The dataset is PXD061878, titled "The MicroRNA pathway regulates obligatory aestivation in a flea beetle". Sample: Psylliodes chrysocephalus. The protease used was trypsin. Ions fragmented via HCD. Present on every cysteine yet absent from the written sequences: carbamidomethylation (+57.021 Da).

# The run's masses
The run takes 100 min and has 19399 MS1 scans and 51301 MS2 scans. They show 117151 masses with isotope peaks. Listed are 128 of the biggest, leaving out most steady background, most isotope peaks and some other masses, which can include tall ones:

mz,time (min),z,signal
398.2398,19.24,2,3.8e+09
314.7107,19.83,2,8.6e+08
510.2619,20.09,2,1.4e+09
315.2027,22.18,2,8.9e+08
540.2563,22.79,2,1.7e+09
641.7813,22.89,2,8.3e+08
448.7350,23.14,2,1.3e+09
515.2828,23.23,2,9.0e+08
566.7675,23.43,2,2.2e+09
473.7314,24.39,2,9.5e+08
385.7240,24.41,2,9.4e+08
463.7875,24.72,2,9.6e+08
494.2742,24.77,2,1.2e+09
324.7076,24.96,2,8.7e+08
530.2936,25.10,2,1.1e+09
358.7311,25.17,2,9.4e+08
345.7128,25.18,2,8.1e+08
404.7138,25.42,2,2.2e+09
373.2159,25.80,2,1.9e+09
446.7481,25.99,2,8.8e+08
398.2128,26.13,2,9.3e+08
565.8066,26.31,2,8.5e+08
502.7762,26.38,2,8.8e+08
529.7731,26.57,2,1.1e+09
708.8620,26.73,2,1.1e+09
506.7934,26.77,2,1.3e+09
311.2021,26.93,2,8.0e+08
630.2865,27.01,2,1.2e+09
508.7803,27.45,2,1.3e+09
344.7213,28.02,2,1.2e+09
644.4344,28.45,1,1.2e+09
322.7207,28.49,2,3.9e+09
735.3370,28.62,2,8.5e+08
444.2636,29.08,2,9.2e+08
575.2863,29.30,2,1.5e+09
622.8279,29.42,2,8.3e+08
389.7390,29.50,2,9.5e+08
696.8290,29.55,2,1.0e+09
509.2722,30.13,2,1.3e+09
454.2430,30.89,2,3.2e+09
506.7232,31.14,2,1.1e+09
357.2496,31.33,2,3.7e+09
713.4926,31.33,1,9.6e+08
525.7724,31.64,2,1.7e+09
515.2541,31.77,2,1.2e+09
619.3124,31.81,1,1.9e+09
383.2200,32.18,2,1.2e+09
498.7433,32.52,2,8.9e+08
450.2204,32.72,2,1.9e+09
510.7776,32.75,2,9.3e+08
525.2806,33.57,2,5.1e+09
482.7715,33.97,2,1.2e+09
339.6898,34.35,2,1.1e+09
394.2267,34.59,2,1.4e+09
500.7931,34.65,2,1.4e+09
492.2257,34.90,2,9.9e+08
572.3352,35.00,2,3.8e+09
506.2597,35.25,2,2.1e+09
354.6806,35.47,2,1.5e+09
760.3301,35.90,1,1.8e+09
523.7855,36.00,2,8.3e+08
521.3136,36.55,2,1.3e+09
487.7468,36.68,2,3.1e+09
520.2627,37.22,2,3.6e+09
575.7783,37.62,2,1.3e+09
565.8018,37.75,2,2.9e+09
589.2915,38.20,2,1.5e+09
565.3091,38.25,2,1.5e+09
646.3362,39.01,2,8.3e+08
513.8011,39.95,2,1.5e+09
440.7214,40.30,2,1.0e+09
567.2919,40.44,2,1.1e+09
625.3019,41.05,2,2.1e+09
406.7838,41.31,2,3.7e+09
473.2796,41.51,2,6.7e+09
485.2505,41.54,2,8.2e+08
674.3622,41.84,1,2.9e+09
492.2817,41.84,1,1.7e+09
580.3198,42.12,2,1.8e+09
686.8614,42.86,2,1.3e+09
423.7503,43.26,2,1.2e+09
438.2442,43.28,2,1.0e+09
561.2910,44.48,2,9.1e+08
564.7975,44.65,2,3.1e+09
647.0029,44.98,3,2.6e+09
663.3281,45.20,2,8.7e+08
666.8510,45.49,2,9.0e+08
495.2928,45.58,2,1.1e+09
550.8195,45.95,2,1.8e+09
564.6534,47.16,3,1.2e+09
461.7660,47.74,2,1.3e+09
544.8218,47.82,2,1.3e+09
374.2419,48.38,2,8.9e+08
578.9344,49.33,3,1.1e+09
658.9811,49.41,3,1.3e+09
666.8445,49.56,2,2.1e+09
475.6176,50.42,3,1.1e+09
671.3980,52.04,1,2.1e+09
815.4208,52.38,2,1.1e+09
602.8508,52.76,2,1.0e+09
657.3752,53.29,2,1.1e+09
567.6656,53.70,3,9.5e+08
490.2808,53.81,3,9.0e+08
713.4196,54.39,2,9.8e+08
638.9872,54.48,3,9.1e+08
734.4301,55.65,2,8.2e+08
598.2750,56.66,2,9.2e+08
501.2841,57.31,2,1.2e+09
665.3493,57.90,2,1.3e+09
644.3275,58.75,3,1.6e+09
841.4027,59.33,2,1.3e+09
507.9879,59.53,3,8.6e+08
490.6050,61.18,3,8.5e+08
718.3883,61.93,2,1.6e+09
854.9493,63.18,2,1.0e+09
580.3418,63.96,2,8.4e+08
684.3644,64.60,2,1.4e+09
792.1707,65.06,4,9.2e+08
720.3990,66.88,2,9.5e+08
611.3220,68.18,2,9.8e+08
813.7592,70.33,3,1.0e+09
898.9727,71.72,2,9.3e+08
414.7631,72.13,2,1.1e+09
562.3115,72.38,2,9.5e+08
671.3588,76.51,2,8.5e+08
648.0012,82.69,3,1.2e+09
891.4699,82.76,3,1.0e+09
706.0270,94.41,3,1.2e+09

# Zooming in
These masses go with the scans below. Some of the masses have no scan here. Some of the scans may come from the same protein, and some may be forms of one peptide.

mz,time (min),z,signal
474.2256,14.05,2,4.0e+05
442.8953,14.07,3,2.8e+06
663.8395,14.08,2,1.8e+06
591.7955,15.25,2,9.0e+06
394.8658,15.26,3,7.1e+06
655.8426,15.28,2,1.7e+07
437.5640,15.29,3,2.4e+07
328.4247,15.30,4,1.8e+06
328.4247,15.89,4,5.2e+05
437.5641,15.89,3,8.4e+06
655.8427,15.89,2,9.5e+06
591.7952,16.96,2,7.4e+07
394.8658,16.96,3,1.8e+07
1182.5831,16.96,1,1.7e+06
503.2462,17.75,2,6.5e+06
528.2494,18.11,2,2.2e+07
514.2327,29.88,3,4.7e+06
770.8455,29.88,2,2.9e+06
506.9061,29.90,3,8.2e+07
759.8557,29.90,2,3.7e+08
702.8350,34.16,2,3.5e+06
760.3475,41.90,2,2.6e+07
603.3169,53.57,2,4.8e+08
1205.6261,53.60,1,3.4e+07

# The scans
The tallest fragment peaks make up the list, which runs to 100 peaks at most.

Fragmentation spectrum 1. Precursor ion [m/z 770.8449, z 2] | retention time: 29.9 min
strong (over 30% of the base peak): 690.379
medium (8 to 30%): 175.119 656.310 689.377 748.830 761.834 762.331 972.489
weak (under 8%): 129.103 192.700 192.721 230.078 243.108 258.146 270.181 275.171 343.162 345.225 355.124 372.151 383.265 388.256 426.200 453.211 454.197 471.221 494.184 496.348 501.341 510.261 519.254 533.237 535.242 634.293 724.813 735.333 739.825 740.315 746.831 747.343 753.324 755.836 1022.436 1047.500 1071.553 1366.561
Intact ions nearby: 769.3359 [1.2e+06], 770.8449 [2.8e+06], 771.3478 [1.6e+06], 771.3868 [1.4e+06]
Ions assigned:
* 175.119 = y1 +R
* 519.254 = y4 +TQD
* 735.333 = y6 +SE
* 1047.500 = y9 +AQL
* 656.310 = y11²⁺ +LE(na)
* 230.078 = b2 +ND
* 343.162 = b3 +L
* 494.184 = b4 +E(na)
* 1022.436 = b9
* 1366.561 = b12 +TQD
* 761.834 = p-H2O²⁺
* 762.331 = p-NH3²⁺
Rank 1: NDLEAQLSETQDR + a sodium ion in place of a proton (+21.982 Da) (site open), probability 90%

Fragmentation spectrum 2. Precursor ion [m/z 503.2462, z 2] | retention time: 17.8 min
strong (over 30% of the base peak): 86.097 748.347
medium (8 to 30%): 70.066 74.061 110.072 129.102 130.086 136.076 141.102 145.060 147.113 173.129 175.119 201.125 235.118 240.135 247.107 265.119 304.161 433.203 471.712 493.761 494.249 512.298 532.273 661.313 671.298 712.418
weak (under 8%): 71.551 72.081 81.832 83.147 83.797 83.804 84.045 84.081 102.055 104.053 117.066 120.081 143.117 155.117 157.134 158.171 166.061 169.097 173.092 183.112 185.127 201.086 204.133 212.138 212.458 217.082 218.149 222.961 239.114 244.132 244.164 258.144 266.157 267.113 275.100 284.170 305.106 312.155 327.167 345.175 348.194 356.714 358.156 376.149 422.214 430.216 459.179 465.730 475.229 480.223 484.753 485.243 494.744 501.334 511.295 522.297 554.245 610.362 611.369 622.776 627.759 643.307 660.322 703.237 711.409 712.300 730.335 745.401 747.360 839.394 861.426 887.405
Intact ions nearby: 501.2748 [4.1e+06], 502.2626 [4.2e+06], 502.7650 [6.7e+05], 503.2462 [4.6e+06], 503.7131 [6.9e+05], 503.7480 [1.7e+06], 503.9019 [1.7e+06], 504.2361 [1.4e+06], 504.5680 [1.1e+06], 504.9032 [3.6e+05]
Ions assigned:
* 175.119 = y1 +R
* 304.161 = y2 +E
* 433.203 = y3 +Q(deam)
* 532.273 = y4 +V
* 661.313 = y5 +E
* 748.347 = y6 +S
* 861.426 = y7 +L
* 145.060 = b2 +GS
* 258.144 = b3 +L
* 345.175 = b4 +S
* 643.307 = y5-H2O
* 730.335 = y6-H2O
* 422.214 = y7-H2O²⁺
* 465.730 = y8-H2O²⁺
* 240.135 = b3-H2O
* 327.167 = b4-H2O
* 117.066 = a2
* 173.129 = internal-SL-CO
* 183.112 = internal-SL-H2O
* 201.125 = internal-SL
* 217.082 = internal-SE
* 72.081 = imm. V
* 84.045 = imm. E-H2O
* 86.097 = imm. L/I
* 102.055 = imm. E
Rank 1: GSLSEVQ(deam)ER, probability 99%

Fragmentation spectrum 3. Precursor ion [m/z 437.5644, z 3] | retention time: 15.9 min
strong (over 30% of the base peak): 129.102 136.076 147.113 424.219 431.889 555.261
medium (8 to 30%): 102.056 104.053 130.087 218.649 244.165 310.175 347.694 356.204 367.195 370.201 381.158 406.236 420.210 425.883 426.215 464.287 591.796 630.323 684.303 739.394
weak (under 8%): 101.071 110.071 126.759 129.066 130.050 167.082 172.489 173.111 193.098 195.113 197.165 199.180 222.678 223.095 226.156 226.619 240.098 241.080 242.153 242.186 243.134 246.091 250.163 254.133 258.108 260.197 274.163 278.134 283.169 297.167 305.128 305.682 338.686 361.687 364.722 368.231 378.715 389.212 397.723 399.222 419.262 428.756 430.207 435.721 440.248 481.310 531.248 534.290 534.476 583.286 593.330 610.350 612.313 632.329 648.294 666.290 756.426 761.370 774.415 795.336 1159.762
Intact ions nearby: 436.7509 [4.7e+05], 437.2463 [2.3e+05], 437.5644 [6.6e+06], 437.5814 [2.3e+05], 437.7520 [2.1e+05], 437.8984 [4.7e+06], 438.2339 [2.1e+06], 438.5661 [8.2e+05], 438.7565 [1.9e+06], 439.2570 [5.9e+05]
Ions assigned:
* 147.113 = y1 +K
* 310.175 = y2 +Y
* 367.195 = y3 +G
* 424.219 = y4 +G
* 555.261 = y5 +M
* 278.134 = y5²⁺
* 684.303 = y6 +E
* 591.796 = y10²⁺
* 129.102 = b2²⁺ +KK
* 250.163 = b4²⁺ +LE
* 756.426 = b6 +QE
* 378.715 = b6²⁺
* 130.087 = y1-NH3
* 666.290 = y6-H2O
* 795.336 = y7-NH3
* 583.286 = y10-NH3²⁺
* 481.310 = b4-H2O
* 610.350 = b5-NH3
* 305.682 = b5-NH3²⁺
* 739.394 = b6-NH3
* 370.201 = b6-NH3²⁺
* 435.721 = b7-NH3²⁺
* 431.889 = p-NH3³⁺
* 240.098 = internal-EQ-H2O
* 242.186 = internal-KL
* 243.134 = internal-LE
* 246.091 = internal-MGG
* 258.108 = internal-EQ
* 101.071 = imm. Q
* 102.056 = imm. E
* 104.053 = imm. M
* 136.076 = imm. Y
Rank 1: KKLEQEMGGYK, probability 99%

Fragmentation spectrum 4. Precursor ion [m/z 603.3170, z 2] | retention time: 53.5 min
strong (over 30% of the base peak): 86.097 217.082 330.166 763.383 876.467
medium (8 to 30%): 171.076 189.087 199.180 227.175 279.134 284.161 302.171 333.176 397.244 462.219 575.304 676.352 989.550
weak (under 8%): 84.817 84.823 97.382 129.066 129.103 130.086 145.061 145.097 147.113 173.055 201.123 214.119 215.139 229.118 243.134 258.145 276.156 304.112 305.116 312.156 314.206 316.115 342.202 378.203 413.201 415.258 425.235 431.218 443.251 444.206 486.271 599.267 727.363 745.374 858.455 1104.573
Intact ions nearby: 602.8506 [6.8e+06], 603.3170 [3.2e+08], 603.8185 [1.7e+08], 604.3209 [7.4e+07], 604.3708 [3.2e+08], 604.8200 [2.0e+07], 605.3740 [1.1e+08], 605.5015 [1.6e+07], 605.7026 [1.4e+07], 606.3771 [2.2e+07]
Ions assigned:
* 147.113 = y1 +K
* 276.156 = y2 +E
* 333.176 = y3 +G
* 462.219 = y4 +E
* 575.304 = y5 +L
* 676.352 = y6 +T
* 763.383 = y7 +S
* 876.467 = y8 +L
* 989.550 = y9 +L
* 1104.573 = y10 +D
* 217.082 = b2 +TD
* 330.166 = b3 +L
* 443.251 = b4 +L
* 129.103 = y1-H2O
* 130.086 = y1-NH3
* 258.145 = y2-H2O
* 444.206 = y4-H2O
* 745.374 = y7-H2O
* 858.455 = y8-H2O
* 486.271 = y9-H2O²⁺
* 312.156 = b3-H2O
* 425.235 = b4-H2O
* 189.087 = a2
* 302.171 = a3
* 415.258 = a4
* 199.180 = internal-LL-CO
* 201.123 = internal-LS
* 215.139 = internal-TL
* 227.175 = internal-LL
* 229.118 = internal-DL
* 243.134 = internal-LE
* 314.206 = internal-LLS
* 316.115 = internal-EGE
* 342.202 = internal-DLL
* 86.097 = imm. L/I
Rank 1: TDLLSTLEGEK, probability 99%

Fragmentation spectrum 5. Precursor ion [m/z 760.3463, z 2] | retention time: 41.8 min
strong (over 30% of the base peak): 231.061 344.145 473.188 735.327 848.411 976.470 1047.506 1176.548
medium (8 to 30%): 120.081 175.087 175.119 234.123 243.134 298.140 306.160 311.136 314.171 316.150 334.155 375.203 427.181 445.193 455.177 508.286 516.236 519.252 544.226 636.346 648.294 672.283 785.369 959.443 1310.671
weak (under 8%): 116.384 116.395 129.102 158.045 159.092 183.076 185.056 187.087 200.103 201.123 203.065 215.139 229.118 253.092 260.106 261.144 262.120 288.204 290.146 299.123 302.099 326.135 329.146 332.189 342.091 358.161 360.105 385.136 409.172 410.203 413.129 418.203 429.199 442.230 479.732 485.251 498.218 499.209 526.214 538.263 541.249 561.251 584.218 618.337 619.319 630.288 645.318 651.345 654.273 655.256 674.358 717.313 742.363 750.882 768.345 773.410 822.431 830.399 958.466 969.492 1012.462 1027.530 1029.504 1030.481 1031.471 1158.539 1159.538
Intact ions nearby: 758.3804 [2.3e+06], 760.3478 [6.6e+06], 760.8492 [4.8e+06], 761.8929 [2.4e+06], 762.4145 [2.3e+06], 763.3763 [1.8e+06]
Relative to scan 1, the neutral mass is about 21.00 Da lighter. The peaks in common include scan 1's y1, y4, y6 and y9. Shifted by that mass: that scan's b4 to 473.188.
Ions assigned:
* 175.119 = y1 +R
* 290.146 = y2 +D
* 418.203 = y3 +Q
* 519.252 = y4 +T
* 648.294 = y5 +E
* 735.327 = y6 +S
* 848.411 = y7 +L
* 976.470 = y8 +Q
* 1047.506 = y9 +A
* 1176.548 = y10 +E
* 645.318 = y11²⁺ +L
* 231.061 = b2 +N(deam)D
* 344.145 = b3 +L
* 473.188 = b4 +E
* 544.226 = b5 +A
* 672.283 = b6 +Q
* 785.369 = b7 +L
* 630.288 = y5-H2O
* 717.313 = y6-H2O
* 830.399 = y7-H2O
* 958.466 = y8-H2O
* 959.443 = y8-NH3
* 479.732 = y8-H2O²⁺
* 1029.504 = y9-H2O
* 1030.481 = y9-NH3
* 1158.539 = y10-H2O
* 326.135 = b3-H2O
* 455.177 = b4-H2O
* 526.214 = b5-H2O
* 654.273 = b6-H2O
* 655.256 = b6-NH3
* 768.345 = b7-NH3
* 203.065 = a2
* 316.150 = a3
* 445.193 = a4
* 200.103 = internal-AQ
* 201.123 = internal-LS
* 215.139 = internal-LE-CO
* 229.118 = internal-DL
* 243.134 = internal-LE
* 311.136 = internal-EAQ-H2O
* 314.171 = internal-LEA
* 329.146 = internal-EAQ
* 358.161 = internal-DLE
* 429.199 = internal-DLEA
* 442.230 = internal-LEAQ
* 1159.538 = y10-H2O isotope
Rank 1: N(deam)DLEAQLSETQDR, probability 99%

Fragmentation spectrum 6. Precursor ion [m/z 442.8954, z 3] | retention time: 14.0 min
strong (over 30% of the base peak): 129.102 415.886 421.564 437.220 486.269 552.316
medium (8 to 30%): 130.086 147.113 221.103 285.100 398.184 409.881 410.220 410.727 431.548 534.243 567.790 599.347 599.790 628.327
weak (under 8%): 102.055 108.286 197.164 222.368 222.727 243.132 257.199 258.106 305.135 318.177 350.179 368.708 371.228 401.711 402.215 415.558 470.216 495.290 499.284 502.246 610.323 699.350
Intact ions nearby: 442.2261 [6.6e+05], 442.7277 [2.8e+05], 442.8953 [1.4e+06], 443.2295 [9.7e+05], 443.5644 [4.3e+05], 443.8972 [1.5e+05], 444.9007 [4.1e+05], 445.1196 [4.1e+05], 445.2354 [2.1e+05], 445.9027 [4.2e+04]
Ions assigned:
* 147.113 = y1 +K
* 495.290 = y4 +GYK
* 552.316 = y5 +G
* 699.350 = y6 +M(ox)
* 350.179 = y6²⁺
* 599.790 = y10²⁺
* 371.228 = b3 +KLE
* 499.284 = b4 +Q
* 628.327 = b5 +E
* 129.102 = y1-H2O
* 130.086 = y1-NH3
* 257.199 = y2-H2O
* 318.177 = y6-CH4SO²⁺
* 470.216 = y8-NH3²⁺
* 534.243 = y9-H2O²⁺
* 567.790 = y10-CH4SO²⁺
* 610.323 = b5-H2O
* 421.564 = p-CH4SO³⁺
* 437.220 = p-NH3³⁺
* 102.055 = imm. E
Rank 1: KLEQEM(ox)GGYKK, probability 99%

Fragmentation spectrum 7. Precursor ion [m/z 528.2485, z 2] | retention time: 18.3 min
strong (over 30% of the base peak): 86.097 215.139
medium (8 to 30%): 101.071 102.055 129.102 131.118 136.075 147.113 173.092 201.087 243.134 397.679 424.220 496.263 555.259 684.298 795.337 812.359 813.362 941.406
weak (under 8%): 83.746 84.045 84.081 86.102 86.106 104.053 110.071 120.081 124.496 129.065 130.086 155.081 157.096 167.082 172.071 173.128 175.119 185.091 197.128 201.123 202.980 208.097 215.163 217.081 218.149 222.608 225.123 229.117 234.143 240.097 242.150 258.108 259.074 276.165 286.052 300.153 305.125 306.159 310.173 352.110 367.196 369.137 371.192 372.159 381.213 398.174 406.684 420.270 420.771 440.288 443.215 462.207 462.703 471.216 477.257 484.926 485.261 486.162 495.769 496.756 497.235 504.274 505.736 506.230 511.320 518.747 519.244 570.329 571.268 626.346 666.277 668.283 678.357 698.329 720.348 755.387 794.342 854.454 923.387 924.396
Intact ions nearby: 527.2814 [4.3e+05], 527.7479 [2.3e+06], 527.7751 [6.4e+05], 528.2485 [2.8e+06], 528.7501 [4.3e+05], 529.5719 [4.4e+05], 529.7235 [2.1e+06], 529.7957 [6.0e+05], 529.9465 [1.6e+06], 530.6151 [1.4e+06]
Ions assigned:
* 147.113 = y1 +K
* 310.173 = y2 +Y
* 367.196 = y3 +G
* 424.220 = y4 +G
* 555.259 = y5 +M
* 684.298 = y6 +E
* 812.359 = y7 +Q
* 406.684 = y7²⁺
* 941.406 = y8 +E
* 243.134 = b2 +LE
* 371.192 = b3 +Q
* 129.102 = y1-H2O
* 130.086 = y1-NH3
* 794.342 = y7-H2O
* 795.337 = y7-NH3
* 397.679 = y7-H2O²⁺
* 398.174 = y7-NH3²⁺
* 923.387 = y8-H2O
* 225.123 = b2-H2O
* 215.139 = a2
* 518.747 = p-H2O²⁺
* 240.097 = internal-EQ-H2O
* 258.108 = internal-EQ
* 84.045 = imm. E-H2O
* 84.081 = imm. K-NH3
* 86.097 = imm. L/I
* 101.071 = imm. Q
* 102.055 = imm. E
* 104.053 = imm. M
* 136.075 = imm. Y
* 813.362 = y7 isotope
* 924.396 = y8-H2O isotope
Rank 1: LEQEMGGYK as its M+1 isotope, probability 99%

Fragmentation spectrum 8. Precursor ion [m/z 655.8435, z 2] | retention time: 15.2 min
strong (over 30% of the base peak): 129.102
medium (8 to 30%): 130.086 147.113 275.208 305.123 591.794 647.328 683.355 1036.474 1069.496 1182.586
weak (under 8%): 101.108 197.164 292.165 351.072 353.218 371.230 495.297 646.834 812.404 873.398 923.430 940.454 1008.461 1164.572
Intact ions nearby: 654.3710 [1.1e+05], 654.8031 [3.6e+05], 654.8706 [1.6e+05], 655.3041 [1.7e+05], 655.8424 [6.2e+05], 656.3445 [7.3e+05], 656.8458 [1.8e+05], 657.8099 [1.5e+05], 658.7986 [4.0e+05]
Relative to scan 6, the neutral mass is about 15.99 Da lighter. Shared peaks include scan 6's b3, y1 and y4. Shifted by that mass, divided by the ion's charge: that scan's y6 to 683.355, y10²⁺ to 591.794.
Ions assigned:
* 147.113 = y1 +K
* 275.208 = y2 +K
* 495.297 = y4 +GY
* 683.355 = y6 +MG
* 812.404 = y7 +E
* 940.454 = y8 +Q
* 1069.496 = y9 +E
* 1182.586 = y10 +L
* 591.794 = y10²⁺
* 371.230 = b3 +KLE
* 1036.474 = b9
* 1164.572 = b10 +K
* 129.102 = y1-H2O
* 130.086 = y1-NH3
* 923.430 = y8-NH3
* 353.218 = b3-H2O
* 101.108 = a1
* 646.834 = p-H2O²⁺
* 647.328 = p-NH3²⁺
* 292.165 = internal-YK
Rank 1: KLEQEMGGYKK, probability 99%

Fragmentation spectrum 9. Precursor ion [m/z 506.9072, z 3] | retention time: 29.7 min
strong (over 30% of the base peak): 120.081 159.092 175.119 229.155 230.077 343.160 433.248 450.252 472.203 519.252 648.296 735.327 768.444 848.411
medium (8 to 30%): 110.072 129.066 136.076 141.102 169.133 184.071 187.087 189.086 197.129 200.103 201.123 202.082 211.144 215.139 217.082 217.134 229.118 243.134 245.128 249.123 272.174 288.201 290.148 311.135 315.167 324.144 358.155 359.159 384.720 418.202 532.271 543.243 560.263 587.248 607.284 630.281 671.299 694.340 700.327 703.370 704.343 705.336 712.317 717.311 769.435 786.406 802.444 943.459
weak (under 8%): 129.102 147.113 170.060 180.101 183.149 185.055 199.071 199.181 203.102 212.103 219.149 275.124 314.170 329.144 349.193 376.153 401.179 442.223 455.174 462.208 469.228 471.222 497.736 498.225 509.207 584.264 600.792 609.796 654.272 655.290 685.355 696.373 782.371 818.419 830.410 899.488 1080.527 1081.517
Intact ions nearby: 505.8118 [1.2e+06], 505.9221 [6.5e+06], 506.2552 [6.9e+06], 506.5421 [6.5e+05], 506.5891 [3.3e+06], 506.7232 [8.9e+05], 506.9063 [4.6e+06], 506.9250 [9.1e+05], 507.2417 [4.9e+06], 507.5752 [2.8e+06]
Against scan 5, the neutral mass is about 0.98 Da lighter. Recurring here: scan 5's y1, y2, y3, y4, y5, y6 and y7. Moved by the same mass: scan 5's b2 to 230.077, b3 to 343.160, b4 to 472.203, b5 to 543.243, b6 to 671.299.
Ions assigned:
* 175.119 = y1 +R
* 290.148 = y2 +D
* 418.202 = y3 +Q
* 519.252 = y4 +T
* 648.296 = y5 +E
* 735.327 = y6 +S
* 848.411 = y7 +L
* 230.077 = b2 +ND
* 343.160 = b3 +L
* 472.203 = b4 +E
* 543.243 = b5 +A
* 671.299 = b6 +Q
* 401.179 = y3-NH3
* 630.281 = y5-H2O
* 717.311 = y6-H2O
* 359.159 = y6-H2O²⁺
* 455.174 = b4-NH3
* 654.272 = b6-NH3
* 202.082 = a2
* 315.167 = a3
* 311.135 = internal-EAQ-H2O
* 314.170 = internal-LEA
* 329.144 = internal-EAQ
Rank 1: NDLEAQLSETQDR, probability 99%

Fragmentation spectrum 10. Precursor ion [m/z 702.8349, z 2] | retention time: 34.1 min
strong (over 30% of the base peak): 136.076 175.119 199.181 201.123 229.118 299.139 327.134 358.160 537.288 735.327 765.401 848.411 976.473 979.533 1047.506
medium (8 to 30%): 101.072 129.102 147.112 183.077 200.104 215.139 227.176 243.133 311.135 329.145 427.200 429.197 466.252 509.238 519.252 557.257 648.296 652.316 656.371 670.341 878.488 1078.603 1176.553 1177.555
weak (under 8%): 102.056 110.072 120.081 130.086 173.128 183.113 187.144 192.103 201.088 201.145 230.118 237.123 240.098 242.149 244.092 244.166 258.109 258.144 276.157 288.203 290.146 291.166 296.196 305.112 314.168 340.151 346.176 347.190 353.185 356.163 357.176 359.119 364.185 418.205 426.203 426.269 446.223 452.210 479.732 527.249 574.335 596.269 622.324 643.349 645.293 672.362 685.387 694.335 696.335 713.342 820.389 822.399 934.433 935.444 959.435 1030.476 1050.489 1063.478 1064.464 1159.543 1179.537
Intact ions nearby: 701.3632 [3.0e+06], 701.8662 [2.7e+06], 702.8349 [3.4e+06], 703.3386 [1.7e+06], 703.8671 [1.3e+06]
Compared with scan 9, the neutral mass is about 114.04 Da lighter. Recurring here: that scan's y1, y2, y3, y4, y5, y6 and y7. Moved by the same mass: that scan's b3 to 229.118 (b2 here), b4 to 358.160 (b3 here), b5 to 429.197 (b4 here), b6 to 557.257 (b5 here).
Ions assigned:
* 175.119 = y1 +R
* 290.146 = y2 +D
* 418.205 = y3 +Q
* 519.252 = y4 +T
* 648.296 = y5 +E
* 735.327 = y6 +S
* 848.411 = y7 +L
* 976.473 = y8 +Q
* 1047.506 = y9 +A
* 1176.553 = y10 +E
* 229.118 = b2 +DL
* 358.160 = b3 +E
* 429.197 = b4 +A
* 557.257 = b5 +Q
* 670.341 = b6 +L
* 959.435 = y8-NH3
* 479.732 = y8-H2O²⁺
* 1030.476 = y9-NH3
* 340.151 = b3-H2O
* 201.123 = a2
* 183.077 = internal-EA-H2O
* 200.104 = internal-AQ
* 201.088 = internal-EA
* 215.139 = internal-LE-CO
* 242.149 = internal-QL
* 243.133 = internal-LE
* 244.092 = internal-QD
* 311.135 = internal-EAQ-H2O
* 314.168 = internal-LEA
* 329.145 = internal-EAQ
* 101.072 = imm. Q
* 102.056 = imm. E
* 1177.555 = y10 isotope
Rank 1: DLEAQLSETQDR, probability 99%

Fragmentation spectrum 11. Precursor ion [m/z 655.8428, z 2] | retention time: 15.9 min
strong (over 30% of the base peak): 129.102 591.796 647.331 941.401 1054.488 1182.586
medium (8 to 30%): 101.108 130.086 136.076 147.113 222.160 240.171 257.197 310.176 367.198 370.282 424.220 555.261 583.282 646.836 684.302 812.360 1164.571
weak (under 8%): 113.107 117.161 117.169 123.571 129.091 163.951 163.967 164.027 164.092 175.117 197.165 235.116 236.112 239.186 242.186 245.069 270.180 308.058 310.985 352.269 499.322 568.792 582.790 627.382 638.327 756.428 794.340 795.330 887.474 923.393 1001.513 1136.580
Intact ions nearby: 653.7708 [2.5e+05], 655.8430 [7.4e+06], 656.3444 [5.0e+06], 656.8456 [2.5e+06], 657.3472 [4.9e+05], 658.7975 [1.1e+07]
The same neutral mass as scan 3, in a different charge state and at about the same time. The peaks in common include scan 3's b6, y1, y2, y3, y4, y5, y6 and y10²⁺.
Ions assigned:
* 147.113 = y1 +K
* 310.176 = y2 +Y
* 367.198 = y3 +G
* 424.220 = y4 +G
* 555.261 = y5 +M
* 684.302 = y6 +E
* 812.360 = y7 +Q
* 941.401 = y8 +E
* 1054.488 = y9 +L
* 1182.586 = y10 +K
* 591.796 = y10²⁺
* 257.197 = b2 +KK
* 370.282 = b3 +L
* 499.322 = b4 +E
* 627.382 = b5 +Q
* 756.428 = b6 +E
* 887.474 = b7 +M
* 1001.513 = b9 +GG
* 1164.571 = b10 +Y
* 582.790 = b10²⁺
* 129.102 = y1-H2O
* 130.086 = y1-NH3
* 795.330 = y7-NH3
* 923.393 = y8-H2O
* 583.282 = y10-NH3²⁺
* 239.186 = b2-H2O
* 240.171 = b2-NH3
* 352.269 = b3-H2O
* 101.108 = a1
* 1136.580 = a10
* 646.836 = p-H2O²⁺
* 647.331 = p-NH3²⁺
* 242.186 = internal-KL
* 136.076 = imm. Y
Rank 1: KKLEQEMGGYK, probability 99%

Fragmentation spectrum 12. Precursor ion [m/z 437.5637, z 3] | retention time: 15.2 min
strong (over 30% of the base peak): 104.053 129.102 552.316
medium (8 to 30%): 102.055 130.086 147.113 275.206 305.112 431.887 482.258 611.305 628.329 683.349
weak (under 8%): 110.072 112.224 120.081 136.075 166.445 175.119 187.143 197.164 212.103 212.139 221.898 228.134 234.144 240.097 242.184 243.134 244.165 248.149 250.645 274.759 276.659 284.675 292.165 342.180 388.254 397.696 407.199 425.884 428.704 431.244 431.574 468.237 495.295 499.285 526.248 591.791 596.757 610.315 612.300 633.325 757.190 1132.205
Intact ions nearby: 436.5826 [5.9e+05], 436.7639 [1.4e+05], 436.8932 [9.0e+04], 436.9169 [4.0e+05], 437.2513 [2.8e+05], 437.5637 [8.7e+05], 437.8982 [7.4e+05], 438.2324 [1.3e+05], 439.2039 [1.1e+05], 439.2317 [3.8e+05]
Same neutral mass as scan 8, in a different charge state and at about the same time. The peaks in common include scan 8's y1, y2, y4, y6 and y10²⁺.
Ions assigned:
* 147.113 = y1 +K
* 275.206 = y2 +K
* 495.295 = y4 +GY
* 248.149 = y4²⁺
* 552.316 = y5 +G
* 276.659 = y5²⁺
* 683.349 = y6 +M
* 342.180 = y6²⁺
* 591.791 = y10²⁺
* 242.184 = b2 +KL
* 499.285 = b4 +EQ
* 628.329 = b5 +E
* 129.102 = y1-H2O
* 130.086 = y1-NH3
* 397.696 = y7-H2O²⁺
* 526.248 = y9-H2O²⁺
* 482.258 = b4-NH3
* 610.315 = b5-H2O
* 611.305 = b5-NH3
* 431.887 = p-NH3³⁺
* 243.134 = internal-LE
* 292.165 = internal-YK
* 102.055 = imm. E
* 104.053 = imm. M
* 136.075 = imm. Y
Rank 1: KLEQEMGGYKK, probability 99%

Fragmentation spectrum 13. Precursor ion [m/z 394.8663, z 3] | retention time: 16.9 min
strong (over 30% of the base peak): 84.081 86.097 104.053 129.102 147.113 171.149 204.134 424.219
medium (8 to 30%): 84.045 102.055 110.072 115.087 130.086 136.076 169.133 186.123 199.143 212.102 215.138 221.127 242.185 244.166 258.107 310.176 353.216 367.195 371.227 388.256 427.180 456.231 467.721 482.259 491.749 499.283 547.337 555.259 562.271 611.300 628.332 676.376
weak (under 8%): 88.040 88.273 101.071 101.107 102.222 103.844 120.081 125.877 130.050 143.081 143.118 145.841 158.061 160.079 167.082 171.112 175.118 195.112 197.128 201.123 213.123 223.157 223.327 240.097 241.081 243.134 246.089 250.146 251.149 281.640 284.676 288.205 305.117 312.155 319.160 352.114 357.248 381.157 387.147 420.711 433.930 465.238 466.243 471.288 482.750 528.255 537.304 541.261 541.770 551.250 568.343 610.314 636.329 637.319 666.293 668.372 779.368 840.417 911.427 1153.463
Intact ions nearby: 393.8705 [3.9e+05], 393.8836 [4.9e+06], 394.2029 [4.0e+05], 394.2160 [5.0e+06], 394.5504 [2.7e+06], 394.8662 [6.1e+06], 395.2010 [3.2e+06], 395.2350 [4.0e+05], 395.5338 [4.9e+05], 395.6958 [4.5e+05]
Compared with scan 12, this peptide measures about 128.09 Da lighter. Shared peaks include scan 12's b2, b4, b5 and y1. Moved by the same mass: that scan's y4 to 367.195 (y3 here), y5 to 424.219 (y4 here), y6 to 555.259 (y5 here).
Ions assigned:
* 147.113 = y1 +K
* 310.176 = y2 +Y
* 367.195 = y3 +G
* 424.219 = y4 +G
* 555.259 = y5 +M
* 242.185 = b2 +KL
* 371.227 = b3 +E
* 499.283 = b4 +Q
* 250.146 = b4²⁺
* 628.332 = b5 +E
* 129.102 = y1-H2O
* 130.086 = y1-NH3
* 666.293 = y6-H2O
* 353.216 = b3-H2O
* 482.259 = b4-NH3
* 610.314 = b5-H2O
* 611.300 = b5-NH3
* 101.107 = a1
* 471.288 = a4
* 215.138 = internal-LE-CO
* 240.097 = internal-EQ-H2O
* 243.134 = internal-LE
* 246.089 = internal-MGG
* 258.107 = internal-EQ
* 387.147 = internal-EQE
* 84.045 = imm. E-H2O
* 84.081 = imm. K-NH3
* 86.097 = imm. L/I
* 101.071 = imm. Q
* 102.055 = imm. E
* 104.053 = imm. M
* 136.076 = imm. Y
Rank 1: KLEQEMGGYK, probability 99%

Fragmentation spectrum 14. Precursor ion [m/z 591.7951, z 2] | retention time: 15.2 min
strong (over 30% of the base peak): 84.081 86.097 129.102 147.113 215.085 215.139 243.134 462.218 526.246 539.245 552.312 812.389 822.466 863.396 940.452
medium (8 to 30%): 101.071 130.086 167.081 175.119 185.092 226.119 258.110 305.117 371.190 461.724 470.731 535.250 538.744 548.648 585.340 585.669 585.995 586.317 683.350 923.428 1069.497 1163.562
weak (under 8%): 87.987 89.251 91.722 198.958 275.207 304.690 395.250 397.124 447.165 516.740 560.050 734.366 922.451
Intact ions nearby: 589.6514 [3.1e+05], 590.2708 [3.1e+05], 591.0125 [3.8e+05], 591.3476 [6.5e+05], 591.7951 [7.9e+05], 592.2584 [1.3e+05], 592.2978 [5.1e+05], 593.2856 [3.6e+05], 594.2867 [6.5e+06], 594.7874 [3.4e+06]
Relative to scan 12, the neutral mass is about 128.09 Da lighter. The peaks in common include scan 12's y1, y2, y5 and y6. Shifted by that mass: that scan's b4 to 371.190 (b3 here).
Ions assigned:
* 147.113 = y1 +K
* 275.207 = y2 +K
* 552.312 = y5 +GGY
* 683.350 = y6 +M
* 812.389 = y7 +E
* 940.452 = y8 +Q
* 470.731 = y8²⁺
* 1069.497 = y9 +E
* 535.250 = y9²⁺
* 243.134 = b2 +LE
* 371.190 = b3 +Q
* 129.102 = y1-H2O
* 130.086 = y1-NH3
* 922.451 = y8-H2O
* 923.428 = y8-NH3
* 461.724 = y8-H2O²⁺
* 462.218 = y8-NH3²⁺
* 526.246 = y9-H2O²⁺
* 215.139 = a2
* 84.081 = imm. K-NH3
* 86.097 = imm. L/I
* 101.071 = imm. Q
Rank 1: LEQEMGGYKK, probability 99%

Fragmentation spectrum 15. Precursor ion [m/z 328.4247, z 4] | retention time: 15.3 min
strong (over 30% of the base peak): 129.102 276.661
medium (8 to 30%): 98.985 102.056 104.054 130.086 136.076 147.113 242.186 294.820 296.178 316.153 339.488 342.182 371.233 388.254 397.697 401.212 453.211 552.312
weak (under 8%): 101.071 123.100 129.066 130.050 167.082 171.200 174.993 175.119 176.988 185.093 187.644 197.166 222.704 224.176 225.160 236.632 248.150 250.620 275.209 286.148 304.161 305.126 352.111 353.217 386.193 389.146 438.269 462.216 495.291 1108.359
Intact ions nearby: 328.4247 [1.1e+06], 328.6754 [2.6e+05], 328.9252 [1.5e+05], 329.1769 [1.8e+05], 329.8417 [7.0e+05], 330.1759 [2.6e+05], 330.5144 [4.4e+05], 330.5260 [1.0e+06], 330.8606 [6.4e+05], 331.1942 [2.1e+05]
Same neutral mass as scan 12, in a different charge state and at about the same time. Recurring here: scan 12's b2, y1, y2, y4, y4²⁺, y5, y5²⁺ and y6²⁺.
Ions assigned:
* 147.113 = y1 +K
* 275.209 = y2 +K
* 438.269 = y3 +Y
* 495.291 = y4 +G
* 248.150 = y4²⁺
* 552.312 = y5 +G
* 276.661 = y5²⁺
* 342.182 = y6²⁺ +M
* 242.186 = b2 +KL
* 371.233 = b3 +E
* 129.102 = y1-H2O
* 130.086 = y1-NH3
* 397.697 = y7-H2O²⁺
* 462.216 = y8-NH3²⁺
* 224.176 = b2-H2O
* 225.160 = b2-NH3
* 353.217 = b3-H2O
* 389.146 = internal-QEM
* 101.071 = imm. Q
* 102.056 = imm. E
* 104.054 = imm. M
* 136.076 = imm. Y
Rank 1: KLEQEMGGYKK, probability 99%

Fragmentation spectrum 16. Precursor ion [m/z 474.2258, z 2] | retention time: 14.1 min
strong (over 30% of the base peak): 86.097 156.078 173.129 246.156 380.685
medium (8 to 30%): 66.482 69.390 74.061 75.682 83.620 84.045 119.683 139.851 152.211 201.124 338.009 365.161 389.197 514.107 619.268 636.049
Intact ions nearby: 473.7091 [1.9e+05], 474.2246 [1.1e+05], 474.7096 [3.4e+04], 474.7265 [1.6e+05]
Ions assigned:
* 246.156 = y2 +AR
* 619.268 = y5 +EED
* 201.124 = b2 +LS
* 365.161 = y6-H2O²⁺
* 173.129 = a2
* 84.045 = imm. E-H2O
* 86.097 = imm. L/I
Rank 1: LSQEEDAR, probability 55% / something unlisted, probability 45%

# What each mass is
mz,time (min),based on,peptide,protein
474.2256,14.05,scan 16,LSQEEDAR (uncertain),"Myosin heavy chain, muscle (A0A9P0CBR1), if the peptide is right"
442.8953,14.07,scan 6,KLEQEM(ox)GGYKK,"Myosin heavy chain, muscle (A0A9P0CBR1)"
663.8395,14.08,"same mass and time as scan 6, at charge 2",KLEQEM(ox)GGYKK,"Myosin heavy chain, muscle (A0A9P0CBR1)"
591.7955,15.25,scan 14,LEQEMGGYKK,"Myosin heavy chain, muscle (A0A9P0CBR1)"
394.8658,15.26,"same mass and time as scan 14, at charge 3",LEQEMGGYKK,"Myosin heavy chain, muscle (A0A9P0CBR1)"
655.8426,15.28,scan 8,KLEQEMGGYKK,"Myosin heavy chain, muscle (A0A9P0CBR1)"
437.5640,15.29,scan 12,KLEQEMGGYKK,"Myosin heavy chain, muscle (A0A9P0CBR1)"
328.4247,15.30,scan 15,KLEQEMGGYKK,"Myosin heavy chain, muscle (A0A9P0CBR1)"
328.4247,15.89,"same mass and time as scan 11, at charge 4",KKLEQEMGGYK,"Myosin heavy chain, muscle (A0A9P0CBR1)"
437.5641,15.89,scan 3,KKLEQEMGGYK,"Myosin heavy chain, muscle (A0A9P0CBR1)"
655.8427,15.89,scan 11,KKLEQEMGGYK,"Myosin heavy chain, muscle (A0A9P0CBR1)"
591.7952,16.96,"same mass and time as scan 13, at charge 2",KLEQEMGGYK,"Myosin heavy chain, muscle (A0A9P0CBR1)"
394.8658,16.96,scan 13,KLEQEMGGYK,"Myosin heavy chain, muscle (A0A9P0CBR1)"
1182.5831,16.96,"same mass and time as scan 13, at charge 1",KLEQEMGGYK,"Myosin heavy chain, muscle (A0A9P0CBR1)"
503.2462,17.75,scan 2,GSLSEVQ(deam)ER,"Myosin heavy chain, muscle (A0A9P0CBR1)"
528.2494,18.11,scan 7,LEQEMGGYK as its M+1 isotope,"Myosin heavy chain, muscle (A0A9P0CBR1)"
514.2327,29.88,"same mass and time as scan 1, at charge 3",NDLEAQLSETQDR with a sodium ion in place of a proton (+21.982 Da) (unlocalised),"Myosin heavy chain, muscle (A0A9P0CBR1)"
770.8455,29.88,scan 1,NDLEAQLSETQDR with a sodium ion in place of a proton (+21.982 Da) (unlocalised),"Myosin heavy chain, muscle (A0A9P0CBR1)"
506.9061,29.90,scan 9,NDLEAQLSETQDR,"Myosin heavy chain, muscle (A0A9P0CBR1)"
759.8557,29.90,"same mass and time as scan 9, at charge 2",NDLEAQLSETQDR,"Myosin heavy chain, muscle (A0A9P0CBR1)"
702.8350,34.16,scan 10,DLEAQLSETQDR,"Myosin heavy chain, muscle (A0A9P0CBR1)"
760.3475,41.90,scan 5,N(deam)DLEAQLSETQDR,"Myosin heavy chain, muscle (A0A9P0CBR1)"
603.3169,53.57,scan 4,TDLLSTLEGEK,"Myosin heavy chain, muscle (A0A9P0CBR1)"
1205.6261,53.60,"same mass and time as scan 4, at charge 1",TDLLSTLEGEK,"Myosin heavy chain, muscle (A0A9P0CBR1)"

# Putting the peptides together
- Scans 1, 2, 3, 4, 5, 6, 7, 8, 9, 10, 11, 12, 13, 14 and 15: 9 peptides of Myosin heavy chain, muscle (PSYICH_LOCUS1747, A0A9P0CBR1). These scans cover residues 882-901, 910-922 and 938-949 of its 1962 residues. Scan 16 may belong here too.